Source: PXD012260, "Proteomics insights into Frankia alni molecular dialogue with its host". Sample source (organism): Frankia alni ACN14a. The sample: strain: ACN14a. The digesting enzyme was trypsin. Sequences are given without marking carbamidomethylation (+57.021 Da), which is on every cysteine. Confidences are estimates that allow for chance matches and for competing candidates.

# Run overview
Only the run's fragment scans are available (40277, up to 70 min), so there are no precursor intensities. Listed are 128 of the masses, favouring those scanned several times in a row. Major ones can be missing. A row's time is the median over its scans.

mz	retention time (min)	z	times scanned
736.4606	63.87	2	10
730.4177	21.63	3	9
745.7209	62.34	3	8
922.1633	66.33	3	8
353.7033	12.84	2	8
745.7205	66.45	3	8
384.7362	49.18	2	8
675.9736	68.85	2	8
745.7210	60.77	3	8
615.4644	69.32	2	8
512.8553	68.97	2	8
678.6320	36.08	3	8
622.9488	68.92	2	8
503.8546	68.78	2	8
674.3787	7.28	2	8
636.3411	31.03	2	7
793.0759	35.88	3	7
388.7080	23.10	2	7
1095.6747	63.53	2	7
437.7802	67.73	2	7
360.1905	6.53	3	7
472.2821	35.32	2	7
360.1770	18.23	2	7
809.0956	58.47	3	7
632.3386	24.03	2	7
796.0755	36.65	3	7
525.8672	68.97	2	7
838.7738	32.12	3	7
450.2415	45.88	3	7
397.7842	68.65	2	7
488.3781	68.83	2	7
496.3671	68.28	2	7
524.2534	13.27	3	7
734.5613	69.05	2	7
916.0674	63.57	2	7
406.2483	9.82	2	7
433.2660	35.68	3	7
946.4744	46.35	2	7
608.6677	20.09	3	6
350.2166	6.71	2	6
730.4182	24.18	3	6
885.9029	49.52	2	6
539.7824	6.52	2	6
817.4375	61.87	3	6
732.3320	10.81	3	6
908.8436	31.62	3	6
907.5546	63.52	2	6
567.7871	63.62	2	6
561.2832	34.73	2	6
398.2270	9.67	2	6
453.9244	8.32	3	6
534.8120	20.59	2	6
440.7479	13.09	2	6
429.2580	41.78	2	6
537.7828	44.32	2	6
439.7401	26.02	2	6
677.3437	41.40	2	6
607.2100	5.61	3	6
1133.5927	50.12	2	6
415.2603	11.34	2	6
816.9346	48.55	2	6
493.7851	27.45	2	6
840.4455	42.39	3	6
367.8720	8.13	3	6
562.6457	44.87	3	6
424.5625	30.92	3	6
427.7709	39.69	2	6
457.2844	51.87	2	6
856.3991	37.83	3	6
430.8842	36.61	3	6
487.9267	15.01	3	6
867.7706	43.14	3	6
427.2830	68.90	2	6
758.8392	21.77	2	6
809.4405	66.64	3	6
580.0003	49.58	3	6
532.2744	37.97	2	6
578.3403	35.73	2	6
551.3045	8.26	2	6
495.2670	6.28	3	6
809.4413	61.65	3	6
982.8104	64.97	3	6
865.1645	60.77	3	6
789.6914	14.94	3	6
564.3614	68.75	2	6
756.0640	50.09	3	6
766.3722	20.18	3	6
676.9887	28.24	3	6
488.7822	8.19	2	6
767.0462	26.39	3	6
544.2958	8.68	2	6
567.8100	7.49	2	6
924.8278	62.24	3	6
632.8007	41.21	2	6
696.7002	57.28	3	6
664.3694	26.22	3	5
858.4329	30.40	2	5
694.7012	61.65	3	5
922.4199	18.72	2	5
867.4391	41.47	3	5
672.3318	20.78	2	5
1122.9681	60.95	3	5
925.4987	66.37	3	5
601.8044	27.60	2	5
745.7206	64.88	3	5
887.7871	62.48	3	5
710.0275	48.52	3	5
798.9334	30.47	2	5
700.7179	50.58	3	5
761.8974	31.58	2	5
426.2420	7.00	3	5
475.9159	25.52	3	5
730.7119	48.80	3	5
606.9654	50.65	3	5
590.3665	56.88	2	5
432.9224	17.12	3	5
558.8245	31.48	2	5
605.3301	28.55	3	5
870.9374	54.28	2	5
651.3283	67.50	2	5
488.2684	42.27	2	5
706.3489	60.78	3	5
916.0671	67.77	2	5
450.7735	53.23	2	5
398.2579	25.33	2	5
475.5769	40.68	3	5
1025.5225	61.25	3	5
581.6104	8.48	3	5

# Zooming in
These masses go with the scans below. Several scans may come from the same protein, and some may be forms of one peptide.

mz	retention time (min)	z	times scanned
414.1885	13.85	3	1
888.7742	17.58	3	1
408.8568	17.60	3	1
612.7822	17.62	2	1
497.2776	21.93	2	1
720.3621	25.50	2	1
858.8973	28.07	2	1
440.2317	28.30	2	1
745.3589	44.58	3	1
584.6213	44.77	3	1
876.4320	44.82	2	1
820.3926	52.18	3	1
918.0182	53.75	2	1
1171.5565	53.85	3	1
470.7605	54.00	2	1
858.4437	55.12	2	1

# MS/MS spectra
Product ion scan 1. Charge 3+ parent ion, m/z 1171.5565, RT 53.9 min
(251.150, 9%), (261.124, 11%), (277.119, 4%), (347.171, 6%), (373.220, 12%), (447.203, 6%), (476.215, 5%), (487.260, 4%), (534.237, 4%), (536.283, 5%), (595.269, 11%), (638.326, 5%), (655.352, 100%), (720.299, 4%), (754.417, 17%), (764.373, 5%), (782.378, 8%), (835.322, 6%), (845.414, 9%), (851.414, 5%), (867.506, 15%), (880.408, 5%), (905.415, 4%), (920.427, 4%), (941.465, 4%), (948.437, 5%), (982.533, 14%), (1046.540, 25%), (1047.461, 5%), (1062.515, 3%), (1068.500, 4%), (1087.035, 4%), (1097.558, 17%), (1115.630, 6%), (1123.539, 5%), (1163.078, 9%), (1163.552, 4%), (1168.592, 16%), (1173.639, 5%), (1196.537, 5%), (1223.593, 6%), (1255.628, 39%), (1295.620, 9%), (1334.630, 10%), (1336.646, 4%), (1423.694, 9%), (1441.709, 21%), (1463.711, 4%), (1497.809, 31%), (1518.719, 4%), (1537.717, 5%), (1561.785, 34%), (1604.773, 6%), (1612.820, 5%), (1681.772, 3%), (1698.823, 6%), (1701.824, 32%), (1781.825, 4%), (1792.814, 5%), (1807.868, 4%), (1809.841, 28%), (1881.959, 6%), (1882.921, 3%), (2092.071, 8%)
Fragment matches: 373.220 y3, 487.260 y4, 655.352 y6, 754.417 y7, 867.506 y8, 982.533 y9, 1097.558 y10, 1168.592 y11, 1255.628 y12, 1441.709 y13, 1604.773 y14, 1701.824 y15, 851.414 y15++, 347.171 b3, 476.215 b4, 1068.500 b9, 1196.537 b10, 1295.620 b11, 1537.717 b13, 1681.772 b15, 1809.841 b16, 905.415 b16++, 638.326 y6-NH3, 1792.814 b16-NH3, 261.124 int(PY), 277.119 int(FE), 447.203 int(PYW), 534.237 int(PYWS), 720.299 int(PYWSAD)
Proposed sequence: AQFEPNPFHQVQNSGQPYWSADDLVPANPTR with an M+2 precursor
Assignment confidence: very strong
Next best: none
From: Chitin-binding protein (Partial match) (FRAAL0124, Q0RUD7)

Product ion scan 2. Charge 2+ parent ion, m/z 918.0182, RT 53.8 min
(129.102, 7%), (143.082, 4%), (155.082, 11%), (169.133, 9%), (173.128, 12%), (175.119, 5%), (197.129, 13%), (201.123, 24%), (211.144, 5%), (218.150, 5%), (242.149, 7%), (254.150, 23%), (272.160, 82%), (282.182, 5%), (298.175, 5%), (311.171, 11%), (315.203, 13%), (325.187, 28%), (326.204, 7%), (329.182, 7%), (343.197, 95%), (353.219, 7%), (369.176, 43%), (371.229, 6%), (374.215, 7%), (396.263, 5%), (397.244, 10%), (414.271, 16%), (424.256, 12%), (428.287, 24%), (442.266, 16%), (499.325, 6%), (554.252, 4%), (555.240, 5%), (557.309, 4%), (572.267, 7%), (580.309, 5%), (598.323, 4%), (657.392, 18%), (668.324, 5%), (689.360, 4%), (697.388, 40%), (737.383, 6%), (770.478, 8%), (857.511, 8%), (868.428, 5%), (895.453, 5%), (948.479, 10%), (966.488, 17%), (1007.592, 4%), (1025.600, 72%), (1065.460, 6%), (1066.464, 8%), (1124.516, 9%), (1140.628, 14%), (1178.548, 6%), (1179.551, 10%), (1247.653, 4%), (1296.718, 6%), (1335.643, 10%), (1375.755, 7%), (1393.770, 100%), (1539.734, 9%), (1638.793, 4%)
Fragment matches: 218.150 y2, 428.287 y4, 499.325 y5, 657.392 y7, 770.478 y8, 857.511 y9, 1025.600 y11, 1140.628 y12, 1296.718 y14, 1393.770 y15, 697.388 y15++, 201.123 b2, 272.160 b3, 343.197 b4, 442.266 b5, 129.102 y1-H2O, 1007.592 y11-H2O, 1375.755 y15-H2O, 254.150 b3-H2O, 325.187 b4-H2O, 424.256 b5-H2O, 173.128 a2, 315.203 a4, 414.271 a5, 143.082 int(AA), 155.082 int(PG), 211.144 int(PL), 242.149 int(AAV), 282.182 int(APL), 329.182 int(ASLG), 369.176 int(PGVD)
Proposed sequence: SLAAVPGVDPASLGTAPLAK
Assignment confidence: strong
Next best: none
From: Integral membrane export protein (FRAAL0423, Q0RTK0)
Probably mixed in: VPVGFGVLTCDTVDQAR [z=2] - 175.119 y1, 197.129 b2, 353.219 b4, 374.215 y3, 557.309 b6, 689.360 y6, 1065.460 y9, 1178.548 y10

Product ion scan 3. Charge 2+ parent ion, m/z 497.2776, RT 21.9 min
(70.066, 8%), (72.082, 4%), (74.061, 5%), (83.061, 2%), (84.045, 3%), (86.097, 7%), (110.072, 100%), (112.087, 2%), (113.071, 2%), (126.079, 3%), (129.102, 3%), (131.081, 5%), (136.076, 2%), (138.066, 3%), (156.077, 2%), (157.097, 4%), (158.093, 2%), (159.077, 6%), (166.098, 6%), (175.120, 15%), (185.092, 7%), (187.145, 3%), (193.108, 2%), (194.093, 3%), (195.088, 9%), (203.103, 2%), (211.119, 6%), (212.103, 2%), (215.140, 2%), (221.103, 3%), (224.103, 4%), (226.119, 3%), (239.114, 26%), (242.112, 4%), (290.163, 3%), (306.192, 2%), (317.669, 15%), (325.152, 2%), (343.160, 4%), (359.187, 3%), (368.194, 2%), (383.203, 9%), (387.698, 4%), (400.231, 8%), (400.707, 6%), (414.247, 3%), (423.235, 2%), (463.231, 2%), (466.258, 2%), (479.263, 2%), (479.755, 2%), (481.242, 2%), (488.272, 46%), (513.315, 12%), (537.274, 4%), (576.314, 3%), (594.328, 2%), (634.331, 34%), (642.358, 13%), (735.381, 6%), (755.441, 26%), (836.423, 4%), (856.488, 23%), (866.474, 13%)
Fragment matches: 175.120 y1, 400.231 y3, 513.315 y4, 642.358 y5, 755.441 y6, 856.488 y7, 239.114 b2, 481.242 b4, 594.328 b5, 158.093 y1-NH3, 383.203 y3-NH3, 221.103 b2-H2O, 463.231 b4-H2O, 576.314 b5-H2O, 211.119 a2, 488.272 p-H2O++, 187.145 int(TI-CO), 215.140 int(TI), 226.119 int(PQ), 70.066 immonium P, 74.061 immonium T, 84.045 immonium E-H2O, 86.097 immonium L/I, 110.072 immonium H, 112.087 immonium R-NH3
Proposed sequence: HTIELPQR
Assignment confidence: very strong
Next best: none
From: Chitin-binding protein (Partial match) (FRAAL0124, Q0RUD7)

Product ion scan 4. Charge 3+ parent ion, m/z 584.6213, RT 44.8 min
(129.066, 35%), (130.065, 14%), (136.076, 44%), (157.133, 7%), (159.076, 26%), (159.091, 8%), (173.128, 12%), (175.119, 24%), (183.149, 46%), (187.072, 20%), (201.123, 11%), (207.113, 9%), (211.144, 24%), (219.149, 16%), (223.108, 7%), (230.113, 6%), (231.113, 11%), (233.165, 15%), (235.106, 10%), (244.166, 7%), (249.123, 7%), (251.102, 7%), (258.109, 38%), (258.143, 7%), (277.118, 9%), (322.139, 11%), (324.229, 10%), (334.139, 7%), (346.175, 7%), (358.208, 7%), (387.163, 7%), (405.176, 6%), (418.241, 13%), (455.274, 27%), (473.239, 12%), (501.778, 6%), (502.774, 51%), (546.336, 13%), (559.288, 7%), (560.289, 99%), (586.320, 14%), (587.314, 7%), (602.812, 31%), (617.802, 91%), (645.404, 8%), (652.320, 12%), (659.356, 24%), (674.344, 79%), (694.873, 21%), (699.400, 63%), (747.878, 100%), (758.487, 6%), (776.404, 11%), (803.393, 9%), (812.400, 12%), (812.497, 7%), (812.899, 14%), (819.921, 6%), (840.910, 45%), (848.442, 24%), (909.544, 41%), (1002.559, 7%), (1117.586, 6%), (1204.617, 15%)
Fragment matches: 175.119 y1, 652.320 y5, 848.442 y7, 502.774 y8++, 560.289 y9++, 617.802 y10++, 674.344 y11++, 747.878 y12++, 812.400 y13++, 840.910 y14++, 129.066 b2, 258.109 b3, 405.176 b4, 803.393 y13-H2O++, 387.163 b4-H2O, 230.113 a3, 159.076 int(GE-CO), 187.072 int(GE), 249.123 int(EF-CO), 277.118 int(EF), 334.139 int(GEF), 136.076 immonium Y, 159.091 immonium W, 812.899 y13++ isotope
Proposed sequence: AGEFIDDRPVGYWAR
Assignment confidence: very strong
Next best: none
From: Integral membrane export protein (FRAAL0423, Q0RTK0)
Probably mixed in: LSYALSDEDLVKGVSR [z=3] - 201.123 b2, 418.241 y4, 546.336 y5, 645.404 y6, 758.487 y7, 1002.559 y9, 1117.586 y10, 1204.617 y11

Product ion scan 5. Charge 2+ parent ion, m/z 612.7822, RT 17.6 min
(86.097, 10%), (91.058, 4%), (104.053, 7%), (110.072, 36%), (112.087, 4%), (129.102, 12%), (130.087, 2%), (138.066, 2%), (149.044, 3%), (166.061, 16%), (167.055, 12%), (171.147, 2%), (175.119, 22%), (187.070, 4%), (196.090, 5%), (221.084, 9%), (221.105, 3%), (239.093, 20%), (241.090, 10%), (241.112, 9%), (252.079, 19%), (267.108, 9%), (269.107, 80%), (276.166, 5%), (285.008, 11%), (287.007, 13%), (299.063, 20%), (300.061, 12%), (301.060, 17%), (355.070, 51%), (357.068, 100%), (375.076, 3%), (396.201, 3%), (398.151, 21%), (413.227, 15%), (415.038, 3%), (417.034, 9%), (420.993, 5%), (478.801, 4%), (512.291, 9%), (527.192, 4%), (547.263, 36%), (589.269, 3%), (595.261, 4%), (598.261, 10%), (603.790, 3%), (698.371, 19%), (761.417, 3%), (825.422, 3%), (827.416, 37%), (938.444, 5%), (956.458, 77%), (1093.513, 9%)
Fragment matches: 175.119 y1, 276.166 y2, 413.227 y3, 512.291 y4, 698.371 y5, 827.416 y6, 956.458 y7, 1093.513 y8, 547.263 y8++, 269.107 b2, 398.151 b3, 527.192 b4, 396.201 y3-NH3, 938.444 y7-H2O, 241.112 a2, 267.108 int(HE), 104.053 immonium M, 110.072 immonium H, 112.087 immonium R-NH3
Proposed sequence: MHEEWVHTR
Assignment confidence: very strong
Next best: none
From: Integral membrane export protein (FRAAL0423, Q0RTK0)

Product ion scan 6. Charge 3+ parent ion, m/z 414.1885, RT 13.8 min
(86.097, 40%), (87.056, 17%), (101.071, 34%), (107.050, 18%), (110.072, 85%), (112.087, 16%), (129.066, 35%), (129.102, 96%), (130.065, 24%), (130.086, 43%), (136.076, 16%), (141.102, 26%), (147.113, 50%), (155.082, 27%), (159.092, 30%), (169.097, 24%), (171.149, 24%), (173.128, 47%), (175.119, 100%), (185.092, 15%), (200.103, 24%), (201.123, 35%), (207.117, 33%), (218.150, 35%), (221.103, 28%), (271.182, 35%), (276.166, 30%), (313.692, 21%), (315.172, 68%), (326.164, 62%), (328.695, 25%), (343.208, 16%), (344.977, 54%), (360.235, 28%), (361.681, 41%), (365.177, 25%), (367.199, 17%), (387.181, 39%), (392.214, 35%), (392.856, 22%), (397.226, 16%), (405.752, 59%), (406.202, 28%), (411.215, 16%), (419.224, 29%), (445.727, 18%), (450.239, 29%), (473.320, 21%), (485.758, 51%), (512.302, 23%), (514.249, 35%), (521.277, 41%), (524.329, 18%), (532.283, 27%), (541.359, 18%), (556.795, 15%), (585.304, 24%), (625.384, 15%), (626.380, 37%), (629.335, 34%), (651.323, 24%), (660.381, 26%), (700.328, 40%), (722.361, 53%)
Compared with scan 5, the neutral mass is about 15.99 Da heavier. The peaks in common include scan 5's y1, y2 and y4.
Fragment matches: 175.119 y1, 276.166 y2, 207.117 y3++, 512.302 y4, 365.177 y8+++, 221.103 b2-CH4SO, 392.856 p-CH4SO+++, 110.072 immonium H, 112.087 immonium R-NH3, 159.092 immonium W
Proposed sequence: M[+15.9949]HEEWVHTR
Assignment confidence: strong
Next best: none
From: Integral membrane export protein (FRAAL0423, Q0RTK0)

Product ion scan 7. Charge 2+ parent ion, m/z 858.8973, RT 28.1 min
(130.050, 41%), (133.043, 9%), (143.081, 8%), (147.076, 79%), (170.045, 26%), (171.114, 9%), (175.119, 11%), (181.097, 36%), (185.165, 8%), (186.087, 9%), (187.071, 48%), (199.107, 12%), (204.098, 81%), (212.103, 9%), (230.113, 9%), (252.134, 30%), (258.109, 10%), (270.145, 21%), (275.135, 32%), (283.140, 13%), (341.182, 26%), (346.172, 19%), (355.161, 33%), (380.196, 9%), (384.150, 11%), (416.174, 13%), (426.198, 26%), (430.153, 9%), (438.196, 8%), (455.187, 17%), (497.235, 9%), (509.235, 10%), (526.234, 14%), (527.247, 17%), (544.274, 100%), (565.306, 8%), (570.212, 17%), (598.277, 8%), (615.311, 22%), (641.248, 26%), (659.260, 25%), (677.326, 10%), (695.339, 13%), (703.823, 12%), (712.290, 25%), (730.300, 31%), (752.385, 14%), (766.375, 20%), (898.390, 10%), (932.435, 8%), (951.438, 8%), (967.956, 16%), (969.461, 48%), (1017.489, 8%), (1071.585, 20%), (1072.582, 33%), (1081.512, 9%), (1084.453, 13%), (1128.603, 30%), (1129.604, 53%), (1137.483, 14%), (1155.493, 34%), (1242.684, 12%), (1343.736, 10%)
Fragment matches: no assignments
Proposed sequence: unassigned

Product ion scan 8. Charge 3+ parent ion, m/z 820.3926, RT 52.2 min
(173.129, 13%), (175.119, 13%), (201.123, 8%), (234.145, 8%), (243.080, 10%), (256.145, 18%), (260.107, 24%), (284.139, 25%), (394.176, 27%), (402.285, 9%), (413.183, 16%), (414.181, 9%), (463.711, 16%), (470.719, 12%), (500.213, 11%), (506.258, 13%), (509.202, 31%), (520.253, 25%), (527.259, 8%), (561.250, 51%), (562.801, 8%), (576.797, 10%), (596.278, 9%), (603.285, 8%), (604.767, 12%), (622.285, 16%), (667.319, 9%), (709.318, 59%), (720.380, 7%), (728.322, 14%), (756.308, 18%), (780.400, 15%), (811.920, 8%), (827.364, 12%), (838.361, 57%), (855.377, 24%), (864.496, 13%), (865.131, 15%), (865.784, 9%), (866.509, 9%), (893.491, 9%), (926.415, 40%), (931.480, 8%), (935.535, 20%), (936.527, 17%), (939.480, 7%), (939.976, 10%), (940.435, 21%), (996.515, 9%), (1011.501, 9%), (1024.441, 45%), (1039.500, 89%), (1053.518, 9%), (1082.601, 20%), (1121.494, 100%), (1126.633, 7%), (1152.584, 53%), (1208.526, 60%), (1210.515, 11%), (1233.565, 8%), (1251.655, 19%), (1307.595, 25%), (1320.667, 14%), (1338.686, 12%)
Fragment matches: 234.145 y2, 394.176 y3, 509.202 y4, 622.285 y5, 709.318 y6, 838.361 y7, 1024.441 y8, 1121.494 y9, 561.250 y9++, 1208.526 y10, 604.767 y10++, 1307.595 y11, 260.107 b2, 756.308 b7, 855.377 b8, 926.415 b9, 463.711 b9++, 1039.500 b10, 520.253 b10++, 1152.584 b11, 576.797 b11++, 1251.655 b12, 1338.686 b13, 1320.667 b13-H2O, 1011.501 a10, 173.129 int(SI-CO), 201.123 int(SI), 256.145 int(PW-CO), 284.139 int(PW), 413.183 int(PWE), 500.213 int(SPWE), 728.322 int(PWESID)
Proposed sequence: VCTSGNHVALIVSPWESIDCSK
Assignment confidence: very strong
Next best: none
From: Integral membrane export protein (FRAAL0423, Q0RTK0)

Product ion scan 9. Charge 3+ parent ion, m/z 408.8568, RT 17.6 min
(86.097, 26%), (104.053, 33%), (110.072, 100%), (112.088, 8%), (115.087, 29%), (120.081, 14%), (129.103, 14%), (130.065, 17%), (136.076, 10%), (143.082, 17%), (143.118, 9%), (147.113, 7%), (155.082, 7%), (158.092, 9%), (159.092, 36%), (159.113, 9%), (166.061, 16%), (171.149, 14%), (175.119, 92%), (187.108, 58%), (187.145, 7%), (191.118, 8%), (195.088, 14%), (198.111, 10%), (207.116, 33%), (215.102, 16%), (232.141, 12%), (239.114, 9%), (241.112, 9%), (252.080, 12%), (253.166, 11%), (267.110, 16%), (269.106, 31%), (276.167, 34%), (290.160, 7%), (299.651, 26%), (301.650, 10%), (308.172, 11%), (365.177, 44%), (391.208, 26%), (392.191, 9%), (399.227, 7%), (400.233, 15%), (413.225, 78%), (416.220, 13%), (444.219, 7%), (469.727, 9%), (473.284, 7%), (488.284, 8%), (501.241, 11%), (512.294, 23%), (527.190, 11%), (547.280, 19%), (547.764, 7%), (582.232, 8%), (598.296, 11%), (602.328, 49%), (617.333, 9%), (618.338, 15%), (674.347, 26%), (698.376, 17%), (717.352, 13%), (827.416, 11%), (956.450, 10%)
Same neutral mass as scan 5, in a different charge state and at about the same time. Shared peaks include that scan's b4, y1, y2, y3, y4, y5, y6 and y7.
Fragment matches: 175.119 y1, 276.167 y2, 413.225 y3, 207.116 y3++, 512.294 y4, 698.376 y5, 827.416 y6, 956.450 y7, 365.177 y8+++, 269.106 b2, 527.190 b4, 158.092 y1-NH3, 198.111 y3-H2O++, 469.727 y7-H2O++, 241.112 a2, 239.114 int(HT), 267.110 int(HE), 582.232 int(HEEW), 104.053 immonium M, 110.072 immonium H, 112.088 immonium R-NH3, 159.092 immonium W
Proposed sequence: MHEEWVHTR
Assignment confidence: very strong
Next best: none
From: Integral membrane export protein (FRAAL0423, Q0RTK0)

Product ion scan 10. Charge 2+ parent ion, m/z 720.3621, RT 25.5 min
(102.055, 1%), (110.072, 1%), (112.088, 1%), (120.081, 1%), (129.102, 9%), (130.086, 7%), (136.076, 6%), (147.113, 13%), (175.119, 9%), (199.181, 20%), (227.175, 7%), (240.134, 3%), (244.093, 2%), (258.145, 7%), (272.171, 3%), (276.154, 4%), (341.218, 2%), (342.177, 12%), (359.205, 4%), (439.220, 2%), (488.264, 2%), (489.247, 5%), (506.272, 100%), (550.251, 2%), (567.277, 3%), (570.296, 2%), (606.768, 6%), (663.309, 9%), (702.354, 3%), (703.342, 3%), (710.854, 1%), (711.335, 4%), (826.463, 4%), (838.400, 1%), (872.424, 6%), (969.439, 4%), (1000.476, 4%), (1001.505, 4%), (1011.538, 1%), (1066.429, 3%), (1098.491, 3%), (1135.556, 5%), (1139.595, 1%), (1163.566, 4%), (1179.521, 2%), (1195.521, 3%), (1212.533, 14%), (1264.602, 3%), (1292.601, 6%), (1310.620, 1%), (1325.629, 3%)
Fragment matches: no assignments
Proposed sequence: no confident match

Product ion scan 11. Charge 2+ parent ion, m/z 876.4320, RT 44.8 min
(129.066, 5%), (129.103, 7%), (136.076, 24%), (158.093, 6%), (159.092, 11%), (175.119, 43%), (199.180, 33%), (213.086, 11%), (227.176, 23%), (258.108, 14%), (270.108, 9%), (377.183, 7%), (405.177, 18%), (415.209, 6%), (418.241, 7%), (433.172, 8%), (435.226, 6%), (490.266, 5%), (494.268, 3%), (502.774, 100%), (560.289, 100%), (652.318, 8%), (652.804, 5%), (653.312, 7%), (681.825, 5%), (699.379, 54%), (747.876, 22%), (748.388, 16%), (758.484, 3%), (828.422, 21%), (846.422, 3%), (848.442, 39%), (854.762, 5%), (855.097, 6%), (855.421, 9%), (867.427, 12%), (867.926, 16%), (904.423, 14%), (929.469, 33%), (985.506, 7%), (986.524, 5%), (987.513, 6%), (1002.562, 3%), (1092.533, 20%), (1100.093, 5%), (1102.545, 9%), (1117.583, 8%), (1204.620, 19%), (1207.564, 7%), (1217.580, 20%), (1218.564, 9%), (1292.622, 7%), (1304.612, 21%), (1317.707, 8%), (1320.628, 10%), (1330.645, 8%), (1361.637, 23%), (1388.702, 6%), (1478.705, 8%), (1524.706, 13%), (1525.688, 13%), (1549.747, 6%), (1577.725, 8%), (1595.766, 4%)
Same neutral mass as scan 4, in a different charge state and at about the same time. Recurring here: that scan's b3, b4, y1, y5, y7, y8++, y9++ and y12++.
Fragment matches: 175.119 y1, 652.318 y5, 848.442 y7, 502.774 y8++, 560.289 y9++, 747.876 y12++, 129.066 b2, 258.108 b3, 405.177 b4, 904.423 b8, 1320.628 b12, 1577.725 b14, 158.093 y1-NH3, 415.209 y3-NH3, 987.513 y8-NH3, 494.268 y8-NH3++, 1102.545 y9-NH3, 1217.580 y10-NH3, 1330.645 y11-NH3, 377.183 a4, 1292.622 a12, 1549.747 a14, 867.427 p-H2O++, 867.926 p-NH3++, 136.076 immonium Y, 159.092 immonium W
Proposed sequence: AGEFIDDRPVGYWAR
Assignment confidence: very strong
Next best: none
From: Integral membrane export protein (FRAAL0423, Q0RTK0)
Probably mixed in: IIYGPDYTEPANLER [z=2] - 227.176 b2, 699.379 y6, 828.422 y7, 929.469 y8, 1092.533 y9, 1207.564 y10, 1304.612 y11, 1361.637 y12, 1524.706 y13

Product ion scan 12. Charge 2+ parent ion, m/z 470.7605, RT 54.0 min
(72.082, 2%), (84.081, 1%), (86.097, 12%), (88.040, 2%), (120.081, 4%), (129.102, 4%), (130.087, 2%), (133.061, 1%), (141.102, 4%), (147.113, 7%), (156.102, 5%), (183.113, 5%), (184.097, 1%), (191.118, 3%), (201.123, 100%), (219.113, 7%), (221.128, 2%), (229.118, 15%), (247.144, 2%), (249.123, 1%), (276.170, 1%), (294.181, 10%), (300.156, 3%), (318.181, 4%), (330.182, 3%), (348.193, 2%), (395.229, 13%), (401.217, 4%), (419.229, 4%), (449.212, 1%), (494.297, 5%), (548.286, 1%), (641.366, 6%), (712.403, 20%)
Fragment matches: 147.113 y1, 294.181 y2, 395.229 y3, 494.297 y4, 641.366 y5, 712.403 y6, 229.118 b2, 300.156 b3, 129.102 y1-H2O, 130.087 y1-NH3, 276.170 y2-H2O, 348.193 y6-NH3++, 88.040 a1, 201.123 a2, 191.118 int(AF-CO), 219.113 int(AF), 221.128 int(TF-CO), 247.144 int(FV), 249.123 int(TF), 318.181 int(AFV), 419.229 int(AFVT), 72.082 immonium V, 84.081 immonium K-NH3, 86.097 immonium L/I, 120.081 immonium F
Proposed sequence: DIAFVTFK
Assignment confidence: very strong
Next best: none
From: Integral membrane export protein (FRAAL0423, Q0RTK0)

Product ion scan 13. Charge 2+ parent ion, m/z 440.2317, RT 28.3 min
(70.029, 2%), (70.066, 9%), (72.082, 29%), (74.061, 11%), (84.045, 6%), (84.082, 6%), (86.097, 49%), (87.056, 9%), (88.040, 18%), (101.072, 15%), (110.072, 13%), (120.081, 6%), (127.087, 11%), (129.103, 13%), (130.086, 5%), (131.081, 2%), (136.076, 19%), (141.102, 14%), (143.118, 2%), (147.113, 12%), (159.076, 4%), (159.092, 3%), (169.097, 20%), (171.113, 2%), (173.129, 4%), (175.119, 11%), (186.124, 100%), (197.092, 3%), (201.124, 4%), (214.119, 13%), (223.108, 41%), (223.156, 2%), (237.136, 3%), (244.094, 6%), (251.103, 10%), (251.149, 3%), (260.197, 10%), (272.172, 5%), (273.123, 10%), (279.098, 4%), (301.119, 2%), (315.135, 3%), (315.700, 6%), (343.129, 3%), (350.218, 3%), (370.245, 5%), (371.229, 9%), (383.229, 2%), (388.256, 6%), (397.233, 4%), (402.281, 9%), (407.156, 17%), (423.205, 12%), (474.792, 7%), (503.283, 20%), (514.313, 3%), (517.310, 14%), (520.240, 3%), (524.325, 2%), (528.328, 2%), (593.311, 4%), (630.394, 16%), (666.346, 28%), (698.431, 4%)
Fragment matches: 147.113 y1, 260.197 y2, 388.256 y3, 503.283 y4, 666.346 y5, 214.119 b2, 129.103 y1-H2O, 130.086 y1-NH3, 370.245 y3-H2O, 371.229 y3-NH3, 197.092 b2-NH3, 87.056 a1, 186.124 a2, 244.094 int(DQ), 251.103 int(YD-CO), 279.098 int(YD), 407.156 int(YDQ), 520.240 int(YDQL), 72.082 immonium V, 84.045 immonium Q-NH3, 84.082 immonium K-NH3, 86.097 immonium L/I, 88.040 immonium D, 101.072 immonium Q, 136.076 immonium Y
Proposed sequence: NVYDQLK
Assignment confidence: very strong
Next best: none
From: Integral membrane export protein (FRAAL0423, Q0RTK0)

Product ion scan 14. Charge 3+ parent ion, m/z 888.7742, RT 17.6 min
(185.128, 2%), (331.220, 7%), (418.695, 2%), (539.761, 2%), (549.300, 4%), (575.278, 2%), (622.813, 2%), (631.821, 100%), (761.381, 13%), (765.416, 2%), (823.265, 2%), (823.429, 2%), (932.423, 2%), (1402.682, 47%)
Fragment matches: no assignments
Proposed sequence: none found

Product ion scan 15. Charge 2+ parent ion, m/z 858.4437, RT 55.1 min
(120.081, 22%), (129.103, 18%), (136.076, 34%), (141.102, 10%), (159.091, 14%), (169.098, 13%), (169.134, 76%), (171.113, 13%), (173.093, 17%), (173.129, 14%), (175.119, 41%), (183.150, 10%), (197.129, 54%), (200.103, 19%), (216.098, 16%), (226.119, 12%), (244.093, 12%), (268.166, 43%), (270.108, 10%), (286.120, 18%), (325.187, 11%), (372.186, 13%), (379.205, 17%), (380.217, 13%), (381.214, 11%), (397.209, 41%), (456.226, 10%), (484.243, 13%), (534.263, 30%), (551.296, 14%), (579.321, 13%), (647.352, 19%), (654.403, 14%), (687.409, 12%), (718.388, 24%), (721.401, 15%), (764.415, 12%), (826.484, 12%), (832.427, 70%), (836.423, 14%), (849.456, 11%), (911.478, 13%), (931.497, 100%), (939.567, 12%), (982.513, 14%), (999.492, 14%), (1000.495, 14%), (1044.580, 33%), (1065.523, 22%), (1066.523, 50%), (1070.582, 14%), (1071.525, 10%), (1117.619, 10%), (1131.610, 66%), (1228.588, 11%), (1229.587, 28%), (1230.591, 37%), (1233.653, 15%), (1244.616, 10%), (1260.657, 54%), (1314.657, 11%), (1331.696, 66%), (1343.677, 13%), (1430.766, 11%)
Fragment matches: 175.119 y1, 534.263 y5, 647.352 y6, 718.388 y7, 832.427 y8, 931.497 y9, 1044.580 y10, 1131.610 y11, 1260.657 y12, 1331.696 y13, 1430.766 y14, 764.415 y15++, 286.120 b3, 456.226 b5, 1314.657 y13-NH3, 268.166 int(PVA), 397.209 int(PVAE), 484.243 int(PVAES)
Proposed sequence: GMPVAESIVNAINTSGR
Assignment confidence: very strong
Next best: none
From: Integral membrane export protein (FRAAL0423, Q0RTK0)

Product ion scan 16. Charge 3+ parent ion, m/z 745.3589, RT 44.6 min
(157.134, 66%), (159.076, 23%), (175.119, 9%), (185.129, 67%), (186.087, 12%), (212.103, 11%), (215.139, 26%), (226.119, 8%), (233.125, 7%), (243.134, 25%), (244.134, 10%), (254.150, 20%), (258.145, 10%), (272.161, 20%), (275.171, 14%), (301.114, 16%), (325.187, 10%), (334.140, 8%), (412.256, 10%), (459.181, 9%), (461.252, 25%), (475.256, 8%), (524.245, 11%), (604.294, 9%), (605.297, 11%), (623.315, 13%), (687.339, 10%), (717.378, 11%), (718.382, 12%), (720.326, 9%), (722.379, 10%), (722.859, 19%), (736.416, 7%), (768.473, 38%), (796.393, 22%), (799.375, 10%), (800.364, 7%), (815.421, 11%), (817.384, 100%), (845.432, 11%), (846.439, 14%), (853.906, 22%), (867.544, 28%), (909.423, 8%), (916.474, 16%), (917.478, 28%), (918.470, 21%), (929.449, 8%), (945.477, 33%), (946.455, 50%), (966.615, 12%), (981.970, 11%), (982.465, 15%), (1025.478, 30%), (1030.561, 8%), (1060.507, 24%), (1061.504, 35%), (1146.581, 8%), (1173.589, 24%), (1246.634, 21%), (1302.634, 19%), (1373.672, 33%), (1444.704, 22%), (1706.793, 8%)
Fragment matches: 275.171 y2, 461.252 y3, 720.326 y6, 817.384 y7, 945.477 y8, 1060.507 y9, 1173.589 y10, 1302.634 y11, 1373.672 y12, 687.339 y12++, 1444.704 y13, 722.859 y13++, 796.393 y14++, 1706.793 y15, 853.906 y15++, 946.455 y17++, 981.970 y18++, 1025.478 y19++, 185.129 b2, 272.161 b3, 1061.504 b11, 258.145 y2-NH3, 799.375 y7-H2O, 800.364 y7-NH3, 909.423 y16-NH3++, 254.150 b3-H2O, 325.187 b4-H2O, 157.134 a2, 159.076 int(AS), 186.087 int(GQ), 215.139 int(EL-CO), 243.134 int(EL), 301.114 int(GQD), 334.140 int(DFA), 982.465 y18++ isotope
Proposed sequence: IASAGQDFAAELDKPGSDWQK
Assignment confidence: very strong
Next best: none
From: Chitin-binding protein (Partial match) (FRAAL0124, Q0RUD7)

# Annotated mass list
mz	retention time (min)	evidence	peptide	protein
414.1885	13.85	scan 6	M[+15.9949]HEEWVHTR	Integral membrane export protein (Q0RTK0)
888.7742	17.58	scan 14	unknown	-
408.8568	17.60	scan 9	MHEEWVHTR	Integral membrane export protein (Q0RTK0)
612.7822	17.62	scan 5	MHEEWVHTR	Integral membrane export protein (Q0RTK0)
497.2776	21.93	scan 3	HTIELPQR	Chitin-binding protein (Partial match) (Q0RUD7)
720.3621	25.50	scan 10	unknown	-
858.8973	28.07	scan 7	unknown	-
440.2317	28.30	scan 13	NVYDQLK	Integral membrane export protein (Q0RTK0)
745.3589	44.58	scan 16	IASAGQDFAAELDKPGSDWQK	Chitin-binding protein (Partial match) (Q0RUD7)
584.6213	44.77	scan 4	AGEFIDDRPVGYWAR	Integral membrane export protein (Q0RTK0)
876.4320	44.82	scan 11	AGEFIDDRPVGYWAR	Integral membrane export protein (Q0RTK0)
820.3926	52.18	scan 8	VCTSGNHVALIVSPWESIDCSK	Integral membrane export protein (Q0RTK0)
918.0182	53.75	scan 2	SLAAVPGVDPASLGTAPLAK	Integral membrane export protein (Q0RTK0)
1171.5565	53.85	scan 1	AQFEPNPFHQVQNSGQPYWSADDLVPANPTR with an M+2 precursor	Chitin-binding protein (Partial match) (Q0RUD7)
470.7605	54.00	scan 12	DIAFVTFK	Integral membrane export protein (Q0RTK0)
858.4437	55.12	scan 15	GMPVAESIVNAINTSGR	Integral membrane export protein (Q0RTK0)

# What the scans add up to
- Scans 1, 3 and 16: 3 peptides of Chitin-binding protein (Partial match) (FRAAL0124, Q0RUD7). These scans cover residues 65-85 and 127-165 of its 194 residues.
- Scans 2, 4, 5, 6, 8, 9, 11, 12, 13 and 15: 7 peptides of Integral membrane export protein (FRAAL0423, Q0RTK0). These scans cover residues 94-115, 154-160, 271-287, 355-369, 455-482 and 626-634 of its 756 residues.